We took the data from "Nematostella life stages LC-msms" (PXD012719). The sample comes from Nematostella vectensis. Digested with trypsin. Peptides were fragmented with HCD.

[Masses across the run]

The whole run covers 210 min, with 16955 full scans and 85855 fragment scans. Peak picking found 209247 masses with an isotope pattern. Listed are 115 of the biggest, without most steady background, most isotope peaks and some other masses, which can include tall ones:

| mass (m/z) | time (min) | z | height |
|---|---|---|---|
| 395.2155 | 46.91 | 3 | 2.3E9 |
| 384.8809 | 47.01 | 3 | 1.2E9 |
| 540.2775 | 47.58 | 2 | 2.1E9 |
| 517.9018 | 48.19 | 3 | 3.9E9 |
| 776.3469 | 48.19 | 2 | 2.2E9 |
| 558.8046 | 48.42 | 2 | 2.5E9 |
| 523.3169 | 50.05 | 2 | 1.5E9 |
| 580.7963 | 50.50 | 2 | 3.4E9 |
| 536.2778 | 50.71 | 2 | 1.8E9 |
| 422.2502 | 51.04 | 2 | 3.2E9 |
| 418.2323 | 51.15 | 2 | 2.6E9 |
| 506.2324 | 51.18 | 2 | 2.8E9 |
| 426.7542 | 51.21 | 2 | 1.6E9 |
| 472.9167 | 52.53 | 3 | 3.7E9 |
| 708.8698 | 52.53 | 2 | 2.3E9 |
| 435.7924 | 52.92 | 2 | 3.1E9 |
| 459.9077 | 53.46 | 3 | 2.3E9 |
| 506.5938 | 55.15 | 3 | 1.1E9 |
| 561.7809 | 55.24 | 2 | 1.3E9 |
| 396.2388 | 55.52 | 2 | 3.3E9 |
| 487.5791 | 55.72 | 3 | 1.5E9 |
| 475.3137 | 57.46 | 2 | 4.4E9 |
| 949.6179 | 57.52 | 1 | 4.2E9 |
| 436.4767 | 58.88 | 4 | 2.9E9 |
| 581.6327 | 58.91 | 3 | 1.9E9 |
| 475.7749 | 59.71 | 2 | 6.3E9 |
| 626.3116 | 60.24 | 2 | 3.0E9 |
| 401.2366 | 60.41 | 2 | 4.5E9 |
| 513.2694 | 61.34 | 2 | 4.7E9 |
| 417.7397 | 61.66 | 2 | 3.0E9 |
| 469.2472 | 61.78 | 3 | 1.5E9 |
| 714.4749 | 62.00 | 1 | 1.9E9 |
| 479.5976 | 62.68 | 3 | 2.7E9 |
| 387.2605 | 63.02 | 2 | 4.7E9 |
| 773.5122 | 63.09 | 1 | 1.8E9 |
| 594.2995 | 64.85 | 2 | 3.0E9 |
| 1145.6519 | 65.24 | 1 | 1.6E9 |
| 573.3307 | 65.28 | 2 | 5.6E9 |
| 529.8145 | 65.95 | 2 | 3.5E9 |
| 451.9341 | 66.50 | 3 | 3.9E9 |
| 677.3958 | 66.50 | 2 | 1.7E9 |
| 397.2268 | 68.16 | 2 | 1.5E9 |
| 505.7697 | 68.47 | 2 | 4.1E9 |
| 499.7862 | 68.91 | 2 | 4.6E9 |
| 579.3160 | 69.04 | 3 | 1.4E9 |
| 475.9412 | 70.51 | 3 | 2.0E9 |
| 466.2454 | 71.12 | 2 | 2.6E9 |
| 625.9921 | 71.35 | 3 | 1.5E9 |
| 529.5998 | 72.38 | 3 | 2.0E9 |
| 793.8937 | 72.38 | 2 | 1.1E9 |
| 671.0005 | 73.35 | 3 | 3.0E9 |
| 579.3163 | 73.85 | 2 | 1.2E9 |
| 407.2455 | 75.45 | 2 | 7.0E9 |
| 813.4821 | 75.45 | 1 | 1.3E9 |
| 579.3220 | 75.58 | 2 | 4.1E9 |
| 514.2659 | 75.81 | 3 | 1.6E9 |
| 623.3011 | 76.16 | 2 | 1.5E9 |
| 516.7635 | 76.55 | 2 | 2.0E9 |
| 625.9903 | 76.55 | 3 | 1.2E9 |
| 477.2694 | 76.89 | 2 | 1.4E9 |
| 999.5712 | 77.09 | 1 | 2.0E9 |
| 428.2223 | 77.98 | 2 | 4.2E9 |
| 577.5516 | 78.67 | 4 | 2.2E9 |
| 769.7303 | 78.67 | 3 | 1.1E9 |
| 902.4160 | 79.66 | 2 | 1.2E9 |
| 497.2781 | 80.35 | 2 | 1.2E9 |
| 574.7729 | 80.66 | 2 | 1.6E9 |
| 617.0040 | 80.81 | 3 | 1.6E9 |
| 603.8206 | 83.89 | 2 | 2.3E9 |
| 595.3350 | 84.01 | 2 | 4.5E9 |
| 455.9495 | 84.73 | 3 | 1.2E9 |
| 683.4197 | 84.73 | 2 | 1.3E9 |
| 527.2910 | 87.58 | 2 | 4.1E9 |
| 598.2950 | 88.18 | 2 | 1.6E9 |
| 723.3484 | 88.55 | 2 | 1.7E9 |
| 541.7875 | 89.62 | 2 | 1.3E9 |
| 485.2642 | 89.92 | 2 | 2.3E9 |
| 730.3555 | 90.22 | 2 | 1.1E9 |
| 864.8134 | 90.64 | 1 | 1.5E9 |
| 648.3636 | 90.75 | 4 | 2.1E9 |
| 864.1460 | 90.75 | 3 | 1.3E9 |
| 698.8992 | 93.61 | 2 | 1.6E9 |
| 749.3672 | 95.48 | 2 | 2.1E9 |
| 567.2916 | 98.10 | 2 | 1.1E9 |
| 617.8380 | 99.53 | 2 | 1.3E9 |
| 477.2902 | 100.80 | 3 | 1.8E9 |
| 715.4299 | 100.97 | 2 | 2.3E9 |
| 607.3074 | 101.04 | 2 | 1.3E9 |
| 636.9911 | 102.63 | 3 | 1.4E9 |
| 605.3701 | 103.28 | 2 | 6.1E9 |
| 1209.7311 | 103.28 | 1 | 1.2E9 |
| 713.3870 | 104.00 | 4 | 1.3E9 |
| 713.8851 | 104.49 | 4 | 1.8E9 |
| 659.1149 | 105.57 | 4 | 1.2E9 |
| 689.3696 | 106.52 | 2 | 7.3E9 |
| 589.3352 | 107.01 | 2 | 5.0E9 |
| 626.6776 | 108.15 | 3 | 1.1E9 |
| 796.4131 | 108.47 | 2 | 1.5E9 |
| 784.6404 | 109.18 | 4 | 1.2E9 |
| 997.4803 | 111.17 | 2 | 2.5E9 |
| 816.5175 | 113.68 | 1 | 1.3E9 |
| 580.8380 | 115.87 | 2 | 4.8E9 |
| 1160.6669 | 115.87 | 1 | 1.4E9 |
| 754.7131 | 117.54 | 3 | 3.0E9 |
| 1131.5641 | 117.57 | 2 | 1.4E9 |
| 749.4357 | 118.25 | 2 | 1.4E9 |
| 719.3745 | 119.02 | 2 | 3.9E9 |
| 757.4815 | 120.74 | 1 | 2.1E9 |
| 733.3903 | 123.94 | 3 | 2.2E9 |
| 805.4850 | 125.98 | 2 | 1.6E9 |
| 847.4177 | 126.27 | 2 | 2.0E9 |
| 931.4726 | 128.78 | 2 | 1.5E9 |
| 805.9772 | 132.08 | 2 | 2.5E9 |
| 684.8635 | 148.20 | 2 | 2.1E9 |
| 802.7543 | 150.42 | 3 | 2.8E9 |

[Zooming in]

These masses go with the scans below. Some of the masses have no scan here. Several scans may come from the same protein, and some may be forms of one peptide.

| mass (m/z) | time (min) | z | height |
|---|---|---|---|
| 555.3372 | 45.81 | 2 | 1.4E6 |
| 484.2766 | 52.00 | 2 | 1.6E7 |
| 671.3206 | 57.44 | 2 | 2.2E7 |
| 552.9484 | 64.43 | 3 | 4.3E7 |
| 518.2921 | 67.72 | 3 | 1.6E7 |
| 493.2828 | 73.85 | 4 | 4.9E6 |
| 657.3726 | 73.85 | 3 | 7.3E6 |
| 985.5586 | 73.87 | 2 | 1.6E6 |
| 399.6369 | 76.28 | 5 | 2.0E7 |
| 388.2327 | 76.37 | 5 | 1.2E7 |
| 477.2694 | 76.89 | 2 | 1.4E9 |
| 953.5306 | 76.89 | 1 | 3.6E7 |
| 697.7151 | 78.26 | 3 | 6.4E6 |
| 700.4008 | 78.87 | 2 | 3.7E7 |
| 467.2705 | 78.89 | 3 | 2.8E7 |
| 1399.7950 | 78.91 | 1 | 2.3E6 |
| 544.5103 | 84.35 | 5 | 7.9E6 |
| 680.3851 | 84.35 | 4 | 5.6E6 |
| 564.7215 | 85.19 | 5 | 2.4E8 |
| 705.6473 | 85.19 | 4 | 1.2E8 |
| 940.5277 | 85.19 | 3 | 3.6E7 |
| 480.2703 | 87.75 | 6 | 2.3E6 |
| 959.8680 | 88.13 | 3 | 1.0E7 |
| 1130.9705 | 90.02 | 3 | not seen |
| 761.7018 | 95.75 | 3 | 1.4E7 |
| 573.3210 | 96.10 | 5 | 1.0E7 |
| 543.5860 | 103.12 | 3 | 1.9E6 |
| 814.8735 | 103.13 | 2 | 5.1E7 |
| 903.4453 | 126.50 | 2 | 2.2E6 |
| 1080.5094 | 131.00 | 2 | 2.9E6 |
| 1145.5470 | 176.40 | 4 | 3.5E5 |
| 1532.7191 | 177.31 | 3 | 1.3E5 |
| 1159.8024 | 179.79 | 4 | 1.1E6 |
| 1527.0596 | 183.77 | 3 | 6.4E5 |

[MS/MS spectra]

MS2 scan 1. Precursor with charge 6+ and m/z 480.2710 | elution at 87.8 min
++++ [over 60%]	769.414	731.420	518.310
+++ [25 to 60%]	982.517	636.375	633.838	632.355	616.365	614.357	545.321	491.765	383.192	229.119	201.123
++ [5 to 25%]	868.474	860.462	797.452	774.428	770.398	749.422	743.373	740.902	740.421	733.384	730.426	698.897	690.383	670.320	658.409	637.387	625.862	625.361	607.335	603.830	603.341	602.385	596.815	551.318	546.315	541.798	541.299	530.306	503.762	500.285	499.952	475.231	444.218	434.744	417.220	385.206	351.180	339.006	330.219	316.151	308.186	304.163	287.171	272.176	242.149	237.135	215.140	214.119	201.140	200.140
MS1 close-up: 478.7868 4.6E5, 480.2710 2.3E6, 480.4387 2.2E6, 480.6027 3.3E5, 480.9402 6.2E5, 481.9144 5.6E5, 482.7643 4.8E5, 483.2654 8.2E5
Proposed sequence: TK[+57.0215]LHVKPSISTFTLGQVNVHNPFVR
Posterior probability: 0.40
Next best: [+57.0215]-TKLHVKPSISTFTLGQVNVHNPFVR, probability 0.20; TKLH[+57.0215]VKPSISTFTLGQVNVHNPFVR, probability 0.10
Same sequence; the site is what is uncertain.
From: Vitellogenin (NEMVEDRAFT_v1g205229, A7S177), if the peptide is right
Interpreted peaks (best match):
518.310 y4
632.355 y5
769.414 y6
385.206 y6++
868.474 y7
434.744 y7++
982.517 y8
491.765 y8++
541.299 y9++
633.838 y11++
690.383 y12++
740.902 y13++
287.171 b2
636.375 b5
625.361 b11++
698.897 b12++
749.422 b13++
499.952 b13+++
596.815 y10-NH3++
616.365 b11-H2O++
740.421 b13-H2O++
797.452 b14-NH3++
201.123 internal-SI
214.119 internal-VN
215.140 internal-TL
237.135 internal-HV
351.180 internal-NVH
541.798 y9++ 13C

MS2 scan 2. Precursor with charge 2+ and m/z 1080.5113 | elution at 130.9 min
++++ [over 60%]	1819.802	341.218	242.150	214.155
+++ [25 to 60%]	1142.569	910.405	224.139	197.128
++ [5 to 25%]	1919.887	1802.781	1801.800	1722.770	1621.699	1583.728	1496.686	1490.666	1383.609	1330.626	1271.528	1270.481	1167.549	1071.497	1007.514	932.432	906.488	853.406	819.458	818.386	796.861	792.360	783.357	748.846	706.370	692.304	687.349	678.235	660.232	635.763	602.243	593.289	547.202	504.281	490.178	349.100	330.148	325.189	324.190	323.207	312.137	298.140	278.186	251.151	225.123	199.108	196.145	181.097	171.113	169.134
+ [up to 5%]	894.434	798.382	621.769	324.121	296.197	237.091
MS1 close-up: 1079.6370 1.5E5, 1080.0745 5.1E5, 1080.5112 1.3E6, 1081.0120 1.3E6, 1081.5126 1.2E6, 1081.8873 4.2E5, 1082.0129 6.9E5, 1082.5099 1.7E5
Proposed sequence: QLVPTMC[+57.0215]GMPLNMHLISSM
Posterior probability: 0.99
From: Vitellogenin (NEMVEDRAFT_v1g205229, A7S177)
Interpreted peaks:
237.091 y2
324.121 y3
687.349 y6
818.386 y7
932.432 y8
1142.569 y10
1330.626 y12
1490.666 y13
1621.699 y14
1819.802 y16
910.405 y16++
242.150 b2
341.218 b3
1801.800 y16-H2O
1802.781 y16-NH3
224.139 b2-H2O
225.123 b2-NH3
323.207 b3-H2O
324.190 b3-NH3
796.861 b14-H2O++
853.406 b15-H2O++
214.155 a2
1071.497 prec-H2O++
169.134 internal-VP-CO
171.113 internal-PT-CO
181.097 internal-PT-H2O
197.128 internal-VP
199.108 internal-PT
251.151 internal-HL
312.137 internal-PTM-H2O
325.189 internal-PLN
330.148 internal-PTM
349.100 internal-MC[+57.0215]G
490.178 internal-PTMC[+57.0215]
547.202 internal-PTMC[+57.0215]G
593.289 internal-PLNMH
678.235 internal-PTMC[+57.0215]GM
706.370 internal-PLNMHL

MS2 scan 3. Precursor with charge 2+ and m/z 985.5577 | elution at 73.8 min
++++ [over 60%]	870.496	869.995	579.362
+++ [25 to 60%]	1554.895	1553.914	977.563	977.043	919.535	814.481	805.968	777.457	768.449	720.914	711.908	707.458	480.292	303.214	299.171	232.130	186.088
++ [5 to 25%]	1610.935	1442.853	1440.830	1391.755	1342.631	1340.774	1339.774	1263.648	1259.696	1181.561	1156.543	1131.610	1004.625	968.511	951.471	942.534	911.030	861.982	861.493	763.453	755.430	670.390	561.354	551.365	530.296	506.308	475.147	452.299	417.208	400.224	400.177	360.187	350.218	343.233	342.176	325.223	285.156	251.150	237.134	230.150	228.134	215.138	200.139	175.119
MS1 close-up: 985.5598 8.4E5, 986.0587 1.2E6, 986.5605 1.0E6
Proposed sequence: TKLHVKPSISTFTLGQVN
Posterior probability: 0.99
From: Vitellogenin (NEMVEDRAFT_v1g205229, A7S177)
Interpreted peaks:
232.130 y2
360.187 y3
417.208 y4
530.296 y5
1263.648 y12
1391.755 y13
230.150 b2
343.233 b3
480.292 b4
579.362 b5
707.458 b6
1004.625 b9
1339.774 b12
670.390 b12++
1440.830 b13
720.914 b13++
1553.914 b14
777.457 b14++
1610.935 b15
805.968 b15++
869.995 b16++
919.535 b17++
342.176 y3-H2O
400.177 y4-NH3
861.982 y16-H2O++
325.223 b3-H2O
561.354 b5-H2O
711.908 b13-H2O++
768.449 b14-H2O++
861.493 b16-NH3++
911.030 b17-NH3++
452.299 a4
551.365 a5
977.043 prec-NH3++
186.088 internal-GQ
200.139 internal-QV-CO
215.138 internal-TL
228.134 internal-QV
237.134 internal-HV
251.150 internal-LH
285.156 internal-GQV
299.171 internal-LGQ
350.218 internal-LHV
870.496 b16++ 13C
1340.774 b12 13C

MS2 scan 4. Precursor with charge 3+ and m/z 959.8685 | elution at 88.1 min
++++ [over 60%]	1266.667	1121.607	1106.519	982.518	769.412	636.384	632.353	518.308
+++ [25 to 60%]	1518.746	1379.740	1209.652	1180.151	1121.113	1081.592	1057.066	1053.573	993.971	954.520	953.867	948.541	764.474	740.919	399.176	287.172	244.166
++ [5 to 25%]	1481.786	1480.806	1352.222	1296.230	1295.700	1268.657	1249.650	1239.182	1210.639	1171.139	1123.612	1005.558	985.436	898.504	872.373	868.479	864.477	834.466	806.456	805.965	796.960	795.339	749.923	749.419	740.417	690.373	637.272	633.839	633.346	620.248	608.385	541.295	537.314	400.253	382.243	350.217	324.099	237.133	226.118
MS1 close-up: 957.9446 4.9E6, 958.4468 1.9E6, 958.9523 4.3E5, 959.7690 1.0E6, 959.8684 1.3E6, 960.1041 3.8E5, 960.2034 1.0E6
Proposed sequence: TK[+58.0055]LHVKPSISTFTLGQVNVHNPFVR
Posterior probability: 0.35
From: Vitellogenin (NEMVEDRAFT_v1g205229, A7S177), if the peptide is right
Interpreted peaks:
518.308 y4
632.353 y5
769.412 y6
868.479 y7
982.518 y8
1081.592 y9
541.295 y9++
1209.652 y10
1266.667 y11
633.839 y11++
1379.740 y12
690.373 y12++
1480.806 y13
740.919 y13++
1057.066 y19++
1121.113 y20++
1239.182 y22++
1295.700 y23++
749.923 b13++
806.456 b14++
948.541 b17++
1005.558 b18++
1123.612 b20++
1352.222 b24++
1249.650 y11-NH3
1481.786 b13-NH3
953.867 prec-H2O+++
237.133 internal-HV
350.217 internal-LHV
1121.607 y20++ 13C

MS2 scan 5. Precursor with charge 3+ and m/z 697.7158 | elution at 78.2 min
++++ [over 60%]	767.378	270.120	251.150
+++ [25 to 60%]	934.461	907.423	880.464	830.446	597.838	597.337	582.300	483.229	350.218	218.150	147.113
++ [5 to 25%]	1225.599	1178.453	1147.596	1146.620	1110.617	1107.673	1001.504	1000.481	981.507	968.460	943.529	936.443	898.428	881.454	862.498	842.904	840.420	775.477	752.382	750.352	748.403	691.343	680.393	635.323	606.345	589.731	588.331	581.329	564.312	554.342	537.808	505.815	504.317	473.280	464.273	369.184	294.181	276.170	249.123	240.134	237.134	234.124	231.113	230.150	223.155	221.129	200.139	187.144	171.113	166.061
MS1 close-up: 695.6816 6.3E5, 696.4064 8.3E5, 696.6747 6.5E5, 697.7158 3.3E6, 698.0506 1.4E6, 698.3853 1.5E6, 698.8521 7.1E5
Proposed sequence: LHVKPSISTFTLGQVNVHN
Posterior probability: 0.99
From: Vitellogenin (NEMVEDRAFT_v1g205229, A7S177)
Interpreted peaks:
270.120 y2
369.184 y3
483.229 y4
582.300 y5
767.378 y7
880.464 y8
981.507 y9
251.150 b2
350.218 b3
775.477 b7
862.498 b8
1110.617 b10
606.345 b11++
750.352 y7-NH3
473.280 b9-H2O++
597.337 b11-H2O++
597.838 b11-NH3++
223.155 a2
171.113 internal-LG
221.129 internal-TF-CO
231.113 internal-TF-H2O
237.134 internal-HV
249.123 internal-TF

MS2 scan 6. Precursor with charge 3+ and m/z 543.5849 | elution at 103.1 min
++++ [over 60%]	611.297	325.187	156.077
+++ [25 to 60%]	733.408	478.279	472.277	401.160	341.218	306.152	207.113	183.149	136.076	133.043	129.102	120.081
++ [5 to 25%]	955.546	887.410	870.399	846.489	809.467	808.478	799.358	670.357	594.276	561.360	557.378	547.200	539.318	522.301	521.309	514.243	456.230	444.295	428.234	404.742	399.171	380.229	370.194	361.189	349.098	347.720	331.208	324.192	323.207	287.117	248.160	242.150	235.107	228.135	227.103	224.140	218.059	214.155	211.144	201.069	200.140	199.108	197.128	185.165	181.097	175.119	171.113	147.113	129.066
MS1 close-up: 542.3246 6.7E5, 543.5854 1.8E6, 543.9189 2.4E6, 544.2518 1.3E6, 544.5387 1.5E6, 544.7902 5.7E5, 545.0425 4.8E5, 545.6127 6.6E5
Against scan 2, this peptide measures about 531.28 Da lighter. The peaks in common include scan 2's b2 and b3. Shifted by that mass: scan 2's y6 to 156.077 (y1 here), y7 to 287.117 (y2 here), y8 to 401.160 (y3 here), y10 to 611.297 (y5 here), y12 to 799.358 (y7 here).
Proposed sequence: QLVPTMC[+57.0215]GMPLNMH
Posterior probability: 0.99
From: Vitellogenin (NEMVEDRAFT_v1g205229, A7S177)
Interpreted peaks:
156.077 y1
287.117 y2
401.160 y3
514.243 y4
611.297 y5
306.152 y5++
799.358 y7
242.150 b2
341.218 b3
539.318 b5
670.357 b6
887.410 b8
594.276 y5-NH3
224.140 b2-H2O
323.207 b3-H2O
324.192 b3-NH3
521.309 b5-H2O
214.155 a2
325.187 internal-PLN
349.098 internal-MC[+57.0215]G
456.230 internal-MPLN
547.200 internal-PTMC[+57.0215]G
133.043 imm(C(cam))

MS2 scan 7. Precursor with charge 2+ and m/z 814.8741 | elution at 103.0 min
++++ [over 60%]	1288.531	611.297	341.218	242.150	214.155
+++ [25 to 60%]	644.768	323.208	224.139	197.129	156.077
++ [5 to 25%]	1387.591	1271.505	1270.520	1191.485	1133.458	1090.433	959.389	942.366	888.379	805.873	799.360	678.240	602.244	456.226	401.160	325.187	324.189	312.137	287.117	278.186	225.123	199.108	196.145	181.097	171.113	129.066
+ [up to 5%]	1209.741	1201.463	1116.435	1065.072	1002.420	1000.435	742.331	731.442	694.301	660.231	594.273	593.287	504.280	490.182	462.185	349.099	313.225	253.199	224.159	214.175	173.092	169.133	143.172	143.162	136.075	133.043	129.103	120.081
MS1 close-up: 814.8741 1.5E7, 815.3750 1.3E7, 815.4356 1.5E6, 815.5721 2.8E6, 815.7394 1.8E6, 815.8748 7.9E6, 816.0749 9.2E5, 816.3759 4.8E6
The same neutral mass as scan 6, in a different charge state and at about the same time. Shared peaks include scan 6's b2, b3, y1, y2, y3, y5 and y7.
Proposed sequence: QLVPTMC[+57.0215]GMPLNMH
Posterior probability: 0.99
From: Vitellogenin (NEMVEDRAFT_v1g205229, A7S177)
Interpreted peaks:
156.077 y1
287.117 y2
401.160 y3
611.297 y5
742.331 y6
799.360 y7
959.389 y8
1090.433 y9
1191.485 y10
1288.531 y11
644.768 y11++
1387.591 y12
694.301 y12++
242.150 b2
341.218 b3
594.273 y5-NH3
942.366 y8-NH3
1270.520 y11-H2O
1271.505 y11-NH3
224.139 b2-H2O
225.123 b2-NH3
323.208 b3-H2O
324.189 b3-NH3
1000.435 b9-H2O
214.155 a2
313.225 a3
805.873 prec-H2O++
169.133 internal-VP-CO
171.113 internal-PT-CO
181.097 internal-PT-H2O
197.129 internal-VP
199.108 internal-PT
325.187 internal-PLN
349.099 internal-MC[+57.0215]G
456.226 internal-MPLN
490.182 internal-PTMC[+57.0215]
678.240 internal-PTMC[+57.0215]GM
133.043 imm(C(cam))

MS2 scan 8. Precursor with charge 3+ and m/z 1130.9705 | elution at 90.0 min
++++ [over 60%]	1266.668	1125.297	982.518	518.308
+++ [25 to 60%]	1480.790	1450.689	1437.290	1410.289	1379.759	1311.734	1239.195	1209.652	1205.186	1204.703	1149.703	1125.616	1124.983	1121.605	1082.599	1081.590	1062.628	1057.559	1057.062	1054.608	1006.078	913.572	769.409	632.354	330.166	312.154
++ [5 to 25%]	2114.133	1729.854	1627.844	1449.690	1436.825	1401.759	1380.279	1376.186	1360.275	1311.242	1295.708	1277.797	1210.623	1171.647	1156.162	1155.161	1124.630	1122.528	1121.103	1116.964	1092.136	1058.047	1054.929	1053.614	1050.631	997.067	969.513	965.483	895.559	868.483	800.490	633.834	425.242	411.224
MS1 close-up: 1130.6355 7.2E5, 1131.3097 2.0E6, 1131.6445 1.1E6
Proposed sequence: LDTLKTKLHVKPSISTFTLGQVNVHNPFVR with an M+1 precursor
Posterior probability: 0.99
From: Vitellogenin (NEMVEDRAFT_v1g205229, A7S177)
Interpreted peaks:
518.308 y4
632.354 y5
769.409 y6
868.483 y7
982.518 y8
1081.590 y9
1209.652 y10
1266.668 y11
633.834 y11++
1379.759 y12
1480.790 y13
1627.844 y14
1057.062 y19++
1121.103 y20++
1239.195 y22++
1295.708 y23++
1410.289 y25++
1054.608 y28+++
330.166 b3
800.490 b7
913.572 b8
1050.631 b9
1149.703 b10
1277.797 b11
1006.078 b18++
1062.628 b19++
1155.161 b21++
1204.703 b22++
1311.242 b24++
1436.825 b26++
965.483 y8-NH3
1401.759 y25-NH3++
312.154 b3-H2O
425.242 b4-H2O
895.559 b8-H2O
997.067 b18-H2O++
1053.614 b19-H2O++
1124.630 prec-H2O+++
1124.983 prec-NH3+++
1057.559 y19++ 13C
1082.599 y9 13C
1121.605 y20++ 13C
1311.734 b24++ 13C

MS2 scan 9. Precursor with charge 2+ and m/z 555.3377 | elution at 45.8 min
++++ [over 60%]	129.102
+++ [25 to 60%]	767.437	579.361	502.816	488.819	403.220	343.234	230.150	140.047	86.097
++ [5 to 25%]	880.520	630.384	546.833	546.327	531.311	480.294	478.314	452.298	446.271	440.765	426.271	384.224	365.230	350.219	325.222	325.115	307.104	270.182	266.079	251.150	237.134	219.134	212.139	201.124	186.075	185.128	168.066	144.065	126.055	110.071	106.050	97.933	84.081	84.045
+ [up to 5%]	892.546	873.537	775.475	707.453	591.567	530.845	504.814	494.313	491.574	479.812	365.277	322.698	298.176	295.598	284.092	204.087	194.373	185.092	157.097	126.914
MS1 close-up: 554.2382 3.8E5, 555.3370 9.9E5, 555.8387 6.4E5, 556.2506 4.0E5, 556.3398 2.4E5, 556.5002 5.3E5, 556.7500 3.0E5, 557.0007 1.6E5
Against scan 3, the neutral mass is about 860.44 Da lighter. Recurring here: that scan's b2, b3, b4, b5 and b6. Shifted by that mass: that scan's y13 to 531.311 (y5 here).
Proposed sequence: TKLHVKPSIS
Posterior probability: 0.99
From: Vitellogenin (NEMVEDRAFT_v1g205229, A7S177)
Interpreted peaks:
106.050 y1
219.134 y2
403.220 y4
531.311 y5
630.384 y6
767.437 y7
384.224 y7++
880.520 y8
440.765 y8++
504.814 y9++
230.150 b2
343.234 b3
480.294 b4
579.361 b5
707.453 b6
446.271 b8++
502.816 b9++
201.124 y2-H2O
212.139 b2-H2O
325.222 b3-H2O
873.537 b8-H2O
452.298 a4
546.327 prec-H2O++
157.097 internal-PS-CO
185.092 internal-PS
237.134 internal-HV
251.150 internal-LH
298.176 internal-PSI
350.219 internal-LHV
365.230 internal-HVK
426.271 internal-KPSI
478.314 internal-KLHV
84.081 imm(K-NH3)
86.097 imm(L/I)
110.071 imm(H)
546.833 prec-H2O++ 13C

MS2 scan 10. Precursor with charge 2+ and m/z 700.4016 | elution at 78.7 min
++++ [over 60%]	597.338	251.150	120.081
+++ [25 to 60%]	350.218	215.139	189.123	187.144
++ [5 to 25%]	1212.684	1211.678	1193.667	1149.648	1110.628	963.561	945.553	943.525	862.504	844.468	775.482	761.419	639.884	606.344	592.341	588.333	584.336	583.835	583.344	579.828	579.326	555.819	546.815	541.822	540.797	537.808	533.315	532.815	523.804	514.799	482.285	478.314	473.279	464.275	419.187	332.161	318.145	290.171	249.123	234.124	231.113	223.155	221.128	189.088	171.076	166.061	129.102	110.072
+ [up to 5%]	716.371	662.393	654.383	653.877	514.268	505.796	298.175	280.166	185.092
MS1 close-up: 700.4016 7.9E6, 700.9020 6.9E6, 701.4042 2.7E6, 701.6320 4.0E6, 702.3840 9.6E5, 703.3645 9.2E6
Relative to scan 5, the neutral mass is about 691.34 Da lighter. Recurring here: that scan's b2, b3, b7, b10 and b11++. Moved by the same mass: that scan's y8 to 189.123 (y2 here), y9 to 290.171 (y3 here).
Proposed sequence: LHVKPSISTFTLG
Posterior probability: 0.99
From: Vitellogenin (NEMVEDRAFT_v1g205229, A7S177)
Interpreted peaks:
189.123 y2
290.171 y3
1149.648 y11
251.150 b2
350.218 b3
478.314 b4
662.393 b6
775.482 b7
963.561 b9
482.285 b9++
1110.628 b10
555.819 b10++
1211.678 b11
606.344 b11++
945.553 b9-H2O
473.279 b9-H2O++
546.815 b10-H2O++
1193.667 b11-H2O
597.338 b11-H2O++
653.877 b12-H2O++
223.155 a2
171.076 internal-ST-H2O
185.092 internal-PS
187.144 internal-TL-CO
189.088 internal-ST
215.139 internal-TL
221.128 internal-TF-CO
231.113 internal-TF-H2O
249.123 internal-TF
280.166 internal-PSI-H2O
298.175 internal-PSI
110.072 imm(H)
120.081 imm(F)
654.383 b12-H2O++ 13C
1212.684 b11 13C

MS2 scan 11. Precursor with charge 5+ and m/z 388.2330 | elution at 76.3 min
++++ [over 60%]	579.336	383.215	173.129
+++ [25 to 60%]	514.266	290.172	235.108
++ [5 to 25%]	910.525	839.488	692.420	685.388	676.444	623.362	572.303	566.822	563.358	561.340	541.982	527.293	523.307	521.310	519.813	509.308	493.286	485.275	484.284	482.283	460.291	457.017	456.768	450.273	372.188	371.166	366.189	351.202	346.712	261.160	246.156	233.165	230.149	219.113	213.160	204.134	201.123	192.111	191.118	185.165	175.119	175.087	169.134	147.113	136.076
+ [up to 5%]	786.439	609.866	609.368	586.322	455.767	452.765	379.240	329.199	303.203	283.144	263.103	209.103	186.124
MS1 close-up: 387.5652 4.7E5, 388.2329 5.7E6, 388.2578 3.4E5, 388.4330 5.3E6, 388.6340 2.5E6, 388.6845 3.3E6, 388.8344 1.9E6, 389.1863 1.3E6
Proposed sequence: ISIKQN[+0.9840]ITKAFLPVHAR
Posterior probability: 0.60
Next best: ISIKQ[+0.9840]NITKAFLPVHAR, probability 0.35
Same sequence; the site is what is uncertain.
From: Vitellogenin (NEMVEDRAFT_v1g205229, A7S177)
Interpreted peaks (best match):
175.119 y1
246.156 y2
383.215 y3
192.111 y3++
482.283 y4
579.336 y5
290.172 y5++
692.420 y6
346.712 y6++
839.488 y7
910.525 y8
455.767 y8++
519.813 y9++
541.982 y14+++
201.123 b2
685.388 b6
623.362 b11++
366.189 y3-NH3
173.129 a2
191.118 internal-AF-CO
209.103 internal-HA
219.113 internal-AF
230.149 internal-TK
233.165 internal-FL-CO
261.160 internal-FL
372.188 internal-KQN[+0.9840]
460.291 internal-KAFL
485.275 internal-IKQN[+0.9840]

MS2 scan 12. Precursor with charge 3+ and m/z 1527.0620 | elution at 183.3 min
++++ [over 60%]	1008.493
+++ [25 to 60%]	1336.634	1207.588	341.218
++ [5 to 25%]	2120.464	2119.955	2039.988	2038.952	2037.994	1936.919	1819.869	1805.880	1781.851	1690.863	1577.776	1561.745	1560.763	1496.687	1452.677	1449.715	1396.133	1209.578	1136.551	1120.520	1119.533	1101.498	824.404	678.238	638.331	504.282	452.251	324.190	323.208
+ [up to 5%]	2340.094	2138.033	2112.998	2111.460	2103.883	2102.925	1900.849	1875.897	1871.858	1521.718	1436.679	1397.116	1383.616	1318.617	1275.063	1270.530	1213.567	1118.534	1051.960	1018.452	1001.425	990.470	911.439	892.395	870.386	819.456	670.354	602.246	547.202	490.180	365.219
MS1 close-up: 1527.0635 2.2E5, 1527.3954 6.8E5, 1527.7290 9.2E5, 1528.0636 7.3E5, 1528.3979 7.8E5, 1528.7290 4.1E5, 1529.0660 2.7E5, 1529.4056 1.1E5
Proposed sequence: QLVPTMC[+57.0215]GMPLNMHLISSMVSDVTMDLQIEAQPSWWSFAK
Posterior probability: 0.90
From: Vitellogenin (NEMVEDRAFT_v1g205229, A7S177)
Interpreted peaks:
365.219 y3
452.251 y4
638.331 y5
824.404 y6
911.439 y7
1008.493 y8
1136.551 y9
1207.588 y10
1336.634 y11
1449.715 y12
1577.776 y13
1690.863 y14
1805.880 y15
1936.919 y16
2037.994 y17
2119.955 y37++
341.218 b3
670.354 b6
1018.452 b9
990.470 y8-H2O
1118.534 y9-H2O
1119.533 y9-NH3
1318.617 y11-H2O
1560.763 y13-NH3
2111.460 y37-NH3++
323.208 b3-H2O
324.190 b3-NH3
870.386 b8-NH3
1001.425 b9-NH3
1819.869 b16-NH3
1213.567 b22-NH3++
490.180 internal-PTMC[+57.0215]
547.202 internal-PTMC[+57.0215]G
678.238 internal-PTMC[+57.0215]GM
2120.464 y37++ 13C

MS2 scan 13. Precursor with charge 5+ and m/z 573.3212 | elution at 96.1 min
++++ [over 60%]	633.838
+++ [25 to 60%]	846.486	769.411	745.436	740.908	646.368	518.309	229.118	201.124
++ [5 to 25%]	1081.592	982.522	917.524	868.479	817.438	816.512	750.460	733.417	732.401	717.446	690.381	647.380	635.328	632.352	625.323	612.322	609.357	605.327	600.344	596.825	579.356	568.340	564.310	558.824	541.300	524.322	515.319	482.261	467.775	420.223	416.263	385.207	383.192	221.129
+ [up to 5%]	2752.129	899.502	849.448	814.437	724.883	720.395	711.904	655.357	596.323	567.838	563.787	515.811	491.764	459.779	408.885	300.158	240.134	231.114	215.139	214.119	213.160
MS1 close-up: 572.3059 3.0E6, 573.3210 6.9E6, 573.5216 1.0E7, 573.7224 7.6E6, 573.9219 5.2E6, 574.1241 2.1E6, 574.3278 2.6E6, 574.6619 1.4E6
Proposed sequence: [+43.0058]-TKLHVKPSISTFTLGQVNVHNPFVR
Posterior probability: 0.60
Next best: TKLHVK[+43.0058]PSISTFTLGQVNVHNPFVR, probability 0.25
Same sequence; the site is what is uncertain.
From: Vitellogenin (NEMVEDRAFT_v1g205229, A7S177)
Interpreted peaks (best match):
518.309 y4
632.352 y5
769.411 y6
385.207 y6++
868.479 y7
982.522 y8
491.764 y8++
1081.592 y9
541.300 y9++
605.327 y10++
633.838 y11++
690.381 y12++
740.908 y13++
814.437 y14++
750.460 b6
467.775 b8++
524.322 b9++
567.838 b10++
625.323 y11-NH3++
732.401 y13-NH3++
917.524 b8-NH3
515.319 b9-H2O++
515.811 b9-NH3++
558.824 b10-H2O++
609.357 b11-H2O++
733.417 b13-H2O++
201.124 internal-SI
214.119 internal-VN
215.139 internal-TL
568.340 b10++ 13C

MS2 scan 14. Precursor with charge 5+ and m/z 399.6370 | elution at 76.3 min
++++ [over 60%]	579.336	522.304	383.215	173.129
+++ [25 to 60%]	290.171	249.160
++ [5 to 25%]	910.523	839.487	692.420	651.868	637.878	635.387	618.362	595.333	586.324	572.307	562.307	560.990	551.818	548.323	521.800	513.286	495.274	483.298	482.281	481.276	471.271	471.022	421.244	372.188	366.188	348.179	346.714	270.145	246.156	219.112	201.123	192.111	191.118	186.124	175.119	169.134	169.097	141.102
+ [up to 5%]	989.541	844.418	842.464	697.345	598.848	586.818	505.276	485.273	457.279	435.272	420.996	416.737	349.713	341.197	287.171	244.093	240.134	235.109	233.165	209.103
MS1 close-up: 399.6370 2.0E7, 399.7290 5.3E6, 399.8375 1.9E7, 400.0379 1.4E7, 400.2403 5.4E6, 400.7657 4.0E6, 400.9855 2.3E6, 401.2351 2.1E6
Proposed sequence: ISIKQNITK[+58.0055]AFLPVHAR
Posterior probability: 0.35
Next best: ISIK[+58.0055]QNITKAFLPVHAR, probability 0.35
Same sequence; the site is what is uncertain.
From: Vitellogenin (NEMVEDRAFT_v1g205229, A7S177), if the peptide is right
Interpreted peaks (best match):
175.119 y1
246.156 y2
383.215 y3
192.111 y3++
482.281 y4
579.336 y5
290.171 y5++
692.420 y6
346.714 y6++
839.487 y7
910.523 y8
560.990 y14+++
201.123 b2
651.868 b11++
366.188 y3-NH3
562.307 y5-NH3
173.129 a2
191.118 internal-AF-CO
209.103 internal-HA
219.112 internal-AF
457.279 internal-SIKQ

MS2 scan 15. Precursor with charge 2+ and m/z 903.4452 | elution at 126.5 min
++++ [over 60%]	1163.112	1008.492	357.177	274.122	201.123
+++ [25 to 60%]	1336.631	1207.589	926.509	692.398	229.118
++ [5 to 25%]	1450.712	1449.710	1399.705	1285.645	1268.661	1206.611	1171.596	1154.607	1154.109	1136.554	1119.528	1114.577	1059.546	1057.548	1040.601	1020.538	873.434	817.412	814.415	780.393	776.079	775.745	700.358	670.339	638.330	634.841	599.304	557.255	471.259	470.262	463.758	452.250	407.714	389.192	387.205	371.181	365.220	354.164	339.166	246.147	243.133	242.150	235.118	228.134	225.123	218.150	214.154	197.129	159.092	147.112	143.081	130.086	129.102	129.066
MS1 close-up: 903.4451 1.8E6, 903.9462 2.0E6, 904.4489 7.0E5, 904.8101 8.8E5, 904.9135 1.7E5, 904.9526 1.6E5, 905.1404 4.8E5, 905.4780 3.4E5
Relative to scan 12, the neutral mass is about 2773.29 Da lighter. Shared peaks include scan 12's y3, y4, y5, y8, y9, y10, y11 and y12.
Proposed sequence: DLQIEAQPSWWSFAK
Posterior probability: 0.99
From: Vitellogenin (NEMVEDRAFT_v1g205229, A7S177)
Interpreted peaks:
147.112 y1
218.150 y2
365.220 y3
452.250 y4
638.330 y5
1008.492 y8
1136.554 y9
1207.589 y10
1336.631 y11
1449.710 y12
229.118 b2
357.177 b3
470.262 b4
599.304 b5
670.339 b6
129.102 y1-H2O
130.086 y1-NH3
1119.528 y9-NH3
339.166 b3-H2O
780.393 b7-H2O
201.123 a2
214.154 internal-LQ-CO
225.123 internal-IE-H2O
242.150 internal-LQ
243.133 internal-IE
159.092 imm(W)
1450.712 y12 13C

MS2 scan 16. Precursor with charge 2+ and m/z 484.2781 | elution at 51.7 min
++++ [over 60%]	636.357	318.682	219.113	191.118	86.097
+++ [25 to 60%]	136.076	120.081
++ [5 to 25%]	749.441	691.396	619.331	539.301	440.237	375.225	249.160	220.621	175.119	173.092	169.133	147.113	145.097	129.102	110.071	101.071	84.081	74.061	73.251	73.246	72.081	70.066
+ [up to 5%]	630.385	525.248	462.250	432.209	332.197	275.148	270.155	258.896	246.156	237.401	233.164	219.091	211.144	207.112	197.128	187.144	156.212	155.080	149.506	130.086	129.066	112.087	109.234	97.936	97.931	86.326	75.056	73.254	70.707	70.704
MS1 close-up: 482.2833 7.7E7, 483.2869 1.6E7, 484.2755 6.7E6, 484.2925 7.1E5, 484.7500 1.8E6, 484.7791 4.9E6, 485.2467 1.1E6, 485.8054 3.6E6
Proposed sequence: AFLPVH[+57.0215]AR
Posterior probability: 0.75
From: Vitellogenin (NEMVEDRAFT_v1g205229, A7S177), if the peptide is right
Interpreted peaks:
175.119 y1
246.156 y2
440.237 y3
539.301 y4
270.155 y4++
636.357 y5
318.682 y5++
749.441 y6
375.225 y6++
219.113 b2
332.197 b3
619.331 y5-NH3
191.118 a2
169.133 internal-PV-CO
197.128 internal-PV
211.144 internal-LP
70.066 imm(P)
72.081 imm(V)
86.097 imm(L/I)
110.071 imm(H)
112.087 imm(R-NH3)
120.081 imm(F)

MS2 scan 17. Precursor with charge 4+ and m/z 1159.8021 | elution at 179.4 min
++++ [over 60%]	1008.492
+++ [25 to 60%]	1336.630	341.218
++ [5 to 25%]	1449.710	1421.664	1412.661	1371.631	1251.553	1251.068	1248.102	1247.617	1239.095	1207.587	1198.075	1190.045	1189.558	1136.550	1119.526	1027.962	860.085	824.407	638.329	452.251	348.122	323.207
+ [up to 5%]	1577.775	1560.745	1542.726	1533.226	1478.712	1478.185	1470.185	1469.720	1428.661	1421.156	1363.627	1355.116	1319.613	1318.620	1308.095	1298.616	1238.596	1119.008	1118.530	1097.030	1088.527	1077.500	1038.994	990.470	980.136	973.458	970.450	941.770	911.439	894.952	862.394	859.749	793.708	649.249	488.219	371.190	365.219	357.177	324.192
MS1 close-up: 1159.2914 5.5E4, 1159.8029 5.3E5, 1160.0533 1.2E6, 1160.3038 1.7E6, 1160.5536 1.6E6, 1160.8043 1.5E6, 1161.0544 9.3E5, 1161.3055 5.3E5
Proposed sequence: unassigned

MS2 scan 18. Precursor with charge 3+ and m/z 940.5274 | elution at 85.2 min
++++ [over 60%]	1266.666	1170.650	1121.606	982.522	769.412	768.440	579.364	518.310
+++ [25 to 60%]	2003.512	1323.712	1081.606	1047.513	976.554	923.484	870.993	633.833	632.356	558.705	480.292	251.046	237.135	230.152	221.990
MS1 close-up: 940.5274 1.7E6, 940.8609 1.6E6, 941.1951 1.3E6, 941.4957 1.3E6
Compared with scan 3, this peptide measures about 849.46 Da heavier. Recurring here: scan 3's b2, b4 and b5. Shifted by that mass: that scan's y2 to 1081.606 (y9 here), y4 to 1266.666 (y11 here).
Proposed sequence: TKLHVKPSISTFTLGQVNVHNPFVR
Posterior probability: 0.90
From: Vitellogenin (NEMVEDRAFT_v1g205229, A7S177)
Interpreted peaks:
518.310 y4
632.356 y5
769.412 y6
982.522 y8
1081.606 y9
1266.666 y11
633.833 y11++
1170.650 y21++
230.152 b2
480.292 b4
579.364 b5
976.554 b18++
768.440 b14-H2O++
237.135 internal-HV

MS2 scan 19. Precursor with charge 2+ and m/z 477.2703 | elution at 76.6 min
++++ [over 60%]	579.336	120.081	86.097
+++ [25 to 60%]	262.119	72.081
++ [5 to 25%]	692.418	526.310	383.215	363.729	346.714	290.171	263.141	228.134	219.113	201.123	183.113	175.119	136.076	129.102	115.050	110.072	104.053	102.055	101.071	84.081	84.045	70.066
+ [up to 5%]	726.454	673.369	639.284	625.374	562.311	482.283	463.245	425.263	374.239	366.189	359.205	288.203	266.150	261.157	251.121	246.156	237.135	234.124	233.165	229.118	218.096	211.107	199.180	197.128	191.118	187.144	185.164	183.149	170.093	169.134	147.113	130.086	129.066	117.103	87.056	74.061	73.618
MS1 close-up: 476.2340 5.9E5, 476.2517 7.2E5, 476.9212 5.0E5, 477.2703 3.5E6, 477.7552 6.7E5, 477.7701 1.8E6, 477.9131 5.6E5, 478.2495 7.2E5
Proposed sequence: [+43.0058]-AFLPVHAR
Posterior probability: 0.85
From: Vitellogenin (NEMVEDRAFT_v1g205229, A7S177)
Interpreted peaks:
175.119 y1
246.156 y2
383.215 y3
482.283 y4
579.336 y5
290.171 y5++
692.418 y6
346.714 y6++
115.050 b1
262.119 b2
366.189 y3-NH3
562.311 y5-NH3
87.056 a1
234.124 a2
169.134 internal-PV-CO
197.128 internal-PV
237.135 internal-VH
70.066 imm(P)
72.081 imm(V)
86.097 imm(L/I)
110.072 imm(H)
120.081 imm(F)

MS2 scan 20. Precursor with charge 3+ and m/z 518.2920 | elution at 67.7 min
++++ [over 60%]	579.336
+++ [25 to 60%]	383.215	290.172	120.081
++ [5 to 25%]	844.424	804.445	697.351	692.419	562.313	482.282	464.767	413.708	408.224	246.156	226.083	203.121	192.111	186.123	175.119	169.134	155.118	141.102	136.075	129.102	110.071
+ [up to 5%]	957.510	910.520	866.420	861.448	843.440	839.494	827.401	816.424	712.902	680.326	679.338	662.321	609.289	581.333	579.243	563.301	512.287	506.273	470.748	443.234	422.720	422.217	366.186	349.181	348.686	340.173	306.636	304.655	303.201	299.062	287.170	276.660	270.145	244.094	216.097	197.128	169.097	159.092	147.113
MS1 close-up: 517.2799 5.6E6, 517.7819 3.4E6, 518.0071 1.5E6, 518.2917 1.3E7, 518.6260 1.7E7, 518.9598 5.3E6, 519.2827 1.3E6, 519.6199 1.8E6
Compared with scan 19, the neutral mass is about 599.33 Da heavier. Recurring here: that scan's y1, y2, y3, y4, y5, y5++ and y6. Moved by the same mass: that scan's b2 to 861.448 (b7 here).
Proposed sequence: QNITK[+58.0055]AFLPVHAR
Posterior probability: 0.70
From: Vitellogenin (NEMVEDRAFT_v1g205229, A7S177), if the peptide is right
Interpreted peaks:
175.119 y1
246.156 y2
383.215 y3
192.111 y3++
482.282 y4
579.336 y5
290.172 y5++
692.419 y6
839.494 y7
910.520 y8
712.902 y12++
861.448 b7
366.186 y3-NH3
562.313 y5-NH3
226.083 b2-NH3
697.351 b6-NH3
348.686 b6-H2O++
349.181 b6-NH3++
843.440 b7-H2O
844.424 b7-NH3
422.217 b7-H2O++
957.510 b8-NH3
512.287 prec-H2O+++
169.134 internal-PV-CO
197.128 internal-PV
110.071 imm(H)
120.081 imm(F)

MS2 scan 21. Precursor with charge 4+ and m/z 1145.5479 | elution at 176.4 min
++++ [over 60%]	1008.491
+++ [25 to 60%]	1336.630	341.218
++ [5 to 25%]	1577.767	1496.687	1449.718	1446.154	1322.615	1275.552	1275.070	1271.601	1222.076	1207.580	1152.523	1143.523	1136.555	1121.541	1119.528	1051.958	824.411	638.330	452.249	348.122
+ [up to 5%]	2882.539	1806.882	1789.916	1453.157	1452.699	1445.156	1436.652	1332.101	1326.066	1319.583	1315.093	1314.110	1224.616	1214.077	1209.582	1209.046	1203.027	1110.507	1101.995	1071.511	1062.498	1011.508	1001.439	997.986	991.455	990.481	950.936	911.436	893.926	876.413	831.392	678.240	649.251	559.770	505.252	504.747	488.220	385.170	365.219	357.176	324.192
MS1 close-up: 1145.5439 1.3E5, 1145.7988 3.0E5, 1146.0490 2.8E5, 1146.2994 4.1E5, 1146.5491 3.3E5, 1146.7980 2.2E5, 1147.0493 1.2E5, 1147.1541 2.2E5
The same neutral mass as scan 12, at another charge, but 7 min earlier. Shared peaks include that scan's y6, y7, y8, y9, y10, y11, y12 and y13.
Proposed sequence: QLVPTMC[+57.0215]GMPLNMHLISSMVSDVTMDLQIEAQPSWWSFAK
Posterior probability: 0.90
From: Vitellogenin (NEMVEDRAFT_v1g205229, A7S177)
Interpreted peaks:
365.219 y3
452.249 y4
638.330 y5
824.411 y6
911.436 y7
1008.491 y8
504.747 y8++
1136.555 y9
1207.580 y10
1336.630 y11
1449.718 y12
1577.767 y13
341.218 b3
1071.511 b19++
1222.076 b22++
1271.601 b23++
1445.156 b26++
990.481 y8-H2O
991.455 y8-NH3
1119.528 y9-NH3
559.770 y9-H2O++
1319.583 y11-NH3
324.192 b3-NH3
1001.439 b9-NH3
1062.498 b19-H2O++
1436.652 b26-NH3++
348.122 internal-TMD
357.176 internal-DLQ
488.220 internal-MDLQ
678.240 internal-PTMC[+57.0215]GM
505.252 y8++ 13C

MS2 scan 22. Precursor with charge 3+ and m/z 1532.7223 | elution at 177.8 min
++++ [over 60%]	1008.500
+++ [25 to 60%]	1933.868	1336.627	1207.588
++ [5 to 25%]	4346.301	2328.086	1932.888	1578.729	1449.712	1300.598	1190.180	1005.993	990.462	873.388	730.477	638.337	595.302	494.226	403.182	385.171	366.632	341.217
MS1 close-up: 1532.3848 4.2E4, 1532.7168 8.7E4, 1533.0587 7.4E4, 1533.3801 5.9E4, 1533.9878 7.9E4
Proposed sequence: QLVPTMC[+57.0215]GMPLNMHLISSMVSDVTM[+15.9949]DLQIEAQPSWWSFAK with an M+1 precursor
Posterior probability: 0.15
Next best: QLVPTMC[+57.0215]GMPLNMHLISSM[+15.9949]VSDVTMDLQIEAQPSWWSFAK with an M+1 precursor, probability 0.10; QLVPTMC[+57.0215]GM[+15.9949]PLNMHLISSMVSDVTMDLQIEAQPSWWSFAK with an M+1 precursor, probability 0.10; QLVPTM[+15.9949]C[+57.0215]GMPLNMHLISSMVSDVTMDLQIEAQPSWWSFAK with an M+1 precursor, probability 0.10
Same sequence; the site is what is uncertain.
From: Vitellogenin (NEMVEDRAFT_v1g205229, A7S177), if the peptide is right
Interpreted peaks (best match):
638.337 y5
1008.500 y8
1207.588 y10
1336.627 y11
1449.712 y12
341.217 b3
1005.993 b18++
2328.086 b21
595.302 y10-H2O++
403.182 internal-SDVT

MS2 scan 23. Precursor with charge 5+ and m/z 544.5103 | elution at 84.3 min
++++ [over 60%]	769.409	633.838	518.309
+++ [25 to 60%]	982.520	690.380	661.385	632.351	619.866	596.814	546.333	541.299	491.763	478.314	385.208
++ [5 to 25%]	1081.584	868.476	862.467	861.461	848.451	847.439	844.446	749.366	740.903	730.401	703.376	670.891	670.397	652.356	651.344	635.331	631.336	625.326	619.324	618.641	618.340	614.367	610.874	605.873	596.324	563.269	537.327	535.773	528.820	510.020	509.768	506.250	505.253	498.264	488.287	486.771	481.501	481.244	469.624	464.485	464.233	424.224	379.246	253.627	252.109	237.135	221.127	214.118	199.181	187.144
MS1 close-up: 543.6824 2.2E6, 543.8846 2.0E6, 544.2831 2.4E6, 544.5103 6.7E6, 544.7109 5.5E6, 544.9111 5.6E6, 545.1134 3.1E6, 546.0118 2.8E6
Compared with scan 18, the neutral mass is about 101.05 Da lighter. Recurring here: that scan's y4, y5, y6, y8, y9 and y11++. Moved by the same mass: scan 18's b4 to 379.246 (b3 here), b5 to 478.314 (b4 here).
Proposed sequence: KLHVKPSISTFTLGQVNVHNPFVR
Posterior probability: 0.99
From: Vitellogenin (NEMVEDRAFT_v1g205229, A7S177)
Interpreted peaks:
518.309 y4
632.351 y5
769.409 y6
385.208 y6++
868.476 y7
982.520 y8
491.763 y8++
1081.584 y9
541.299 y9++
633.838 y11++
690.380 y12++
740.903 y13++
379.246 b3
478.314 b4
546.333 b10++
619.866 b11++
596.814 y10-NH3++
625.326 y11-NH3++
537.327 b10-H2O++
661.385 b12-H2O++
214.118 internal-VN
237.135 internal-HV
252.109 internal-HN

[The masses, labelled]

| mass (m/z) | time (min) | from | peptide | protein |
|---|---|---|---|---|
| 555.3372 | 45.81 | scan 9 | TKLHVKPSIS | Vitellogenin (A7S177) |
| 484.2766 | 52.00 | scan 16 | AFLPVH[+57.0215]AR (uncertain) | Vitellogenin (A7S177), if the peptide is right |
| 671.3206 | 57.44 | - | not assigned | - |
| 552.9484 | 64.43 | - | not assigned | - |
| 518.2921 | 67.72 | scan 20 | QNITK[+58.0055]AFLPVHAR (uncertain) | Vitellogenin (A7S177), if the peptide is right |
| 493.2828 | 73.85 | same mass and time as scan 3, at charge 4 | TKLHVKPSISTFTLGQVN | Vitellogenin (A7S177) |
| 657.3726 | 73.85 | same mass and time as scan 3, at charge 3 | TKLHVKPSISTFTLGQVN | Vitellogenin (A7S177) |
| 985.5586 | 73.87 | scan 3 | TKLHVKPSISTFTLGQVN | Vitellogenin (A7S177) |
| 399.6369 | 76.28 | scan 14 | ISIKQNITK[+58.0055]AFLPVHAR (only a guess) | Vitellogenin (A7S177), if the peptide is right |
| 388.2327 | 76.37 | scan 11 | ISIKQN[+0.9840]ITKAFLPVHAR (site uncertain) | Vitellogenin (A7S177) |
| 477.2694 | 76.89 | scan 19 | [+43.0058]-AFLPVHAR | Vitellogenin (A7S177) |
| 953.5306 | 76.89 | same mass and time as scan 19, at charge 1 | [+43.0058]-AFLPVHAR | Vitellogenin (A7S177) |
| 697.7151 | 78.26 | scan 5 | LHVKPSISTFTLGQVNVHN | Vitellogenin (A7S177) |
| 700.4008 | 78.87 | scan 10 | LHVKPSISTFTLG | Vitellogenin (A7S177) |
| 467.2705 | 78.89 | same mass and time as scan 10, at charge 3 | LHVKPSISTFTLG | Vitellogenin (A7S177) |
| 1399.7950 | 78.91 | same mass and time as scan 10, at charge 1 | LHVKPSISTFTLG | Vitellogenin (A7S177) |
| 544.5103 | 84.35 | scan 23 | KLHVKPSISTFTLGQVNVHNPFVR | Vitellogenin (A7S177) |
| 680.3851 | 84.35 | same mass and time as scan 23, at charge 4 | KLHVKPSISTFTLGQVNVHNPFVR | Vitellogenin (A7S177) |
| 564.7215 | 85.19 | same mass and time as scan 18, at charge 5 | TKLHVKPSISTFTLGQVNVHNPFVR | Vitellogenin (A7S177) |
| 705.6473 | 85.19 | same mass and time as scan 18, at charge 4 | TKLHVKPSISTFTLGQVNVHNPFVR | Vitellogenin (A7S177) |
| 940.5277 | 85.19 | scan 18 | TKLHVKPSISTFTLGQVNVHNPFVR | Vitellogenin (A7S177) |
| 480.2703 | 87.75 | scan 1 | TK[+57.0215]LHVKPSISTFTLGQVNVHNPFVR (only a guess) | Vitellogenin (A7S177), if the peptide is right |
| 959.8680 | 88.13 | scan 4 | TK[+58.0055]LHVKPSISTFTLGQVNVHNPFVR (only a guess) | Vitellogenin (A7S177), if the peptide is right |
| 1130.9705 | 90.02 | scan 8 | LDTLKTKLHVKPSISTFTLGQVNVHNPFVR with an M+1 precursor | Vitellogenin (A7S177) |
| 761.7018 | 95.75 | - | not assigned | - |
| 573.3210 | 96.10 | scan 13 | [+43.0058]-TKLHVKPSISTFTLGQVNVHNPFVR (site uncertain) | Vitellogenin (A7S177) |
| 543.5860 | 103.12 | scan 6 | QLVPTMC[+57.0215]GMPLNMH | Vitellogenin (A7S177) |
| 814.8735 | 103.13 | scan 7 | QLVPTMC[+57.0215]GMPLNMH | Vitellogenin (A7S177) |
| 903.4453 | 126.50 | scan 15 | DLQIEAQPSWWSFAK | Vitellogenin (A7S177) |
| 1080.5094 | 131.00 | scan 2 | QLVPTMC[+57.0215]GMPLNMHLISSM | Vitellogenin (A7S177) |
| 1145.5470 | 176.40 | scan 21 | QLVPTMC[+57.0215]GMPLNMHLISSMVSDVTMDLQIEAQPSWWSFAK | Vitellogenin (A7S177) |
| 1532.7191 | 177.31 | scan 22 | QLVPTMC[+57.0215]GMPLNMHLISSMVSDVTM[+15.9949]DLQIEAQPSWWSFAK with an M+1 precursor (only a guess) | Vitellogenin (A7S177), if the peptide is right |
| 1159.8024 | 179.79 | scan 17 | not assigned | - |
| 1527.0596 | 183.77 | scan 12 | QLVPTMC[+57.0215]GMPLNMHLISSMVSDVTMDLQIEAQPSWWSFAK | Vitellogenin (A7S177) |

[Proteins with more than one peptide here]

- Scans 2, 3, 5, 6, 7, 8, 9, 10, 11, 12, 13, 15, 18, 19, 21 and 23: 13 peptides of Vitellogenin (NEMVEDRAFT_v1g205229, A7S177). These scans cover residues 892-978 of its 1488 residues. Scans 1, 4, 14, 16, 20 and 22 may belong here too.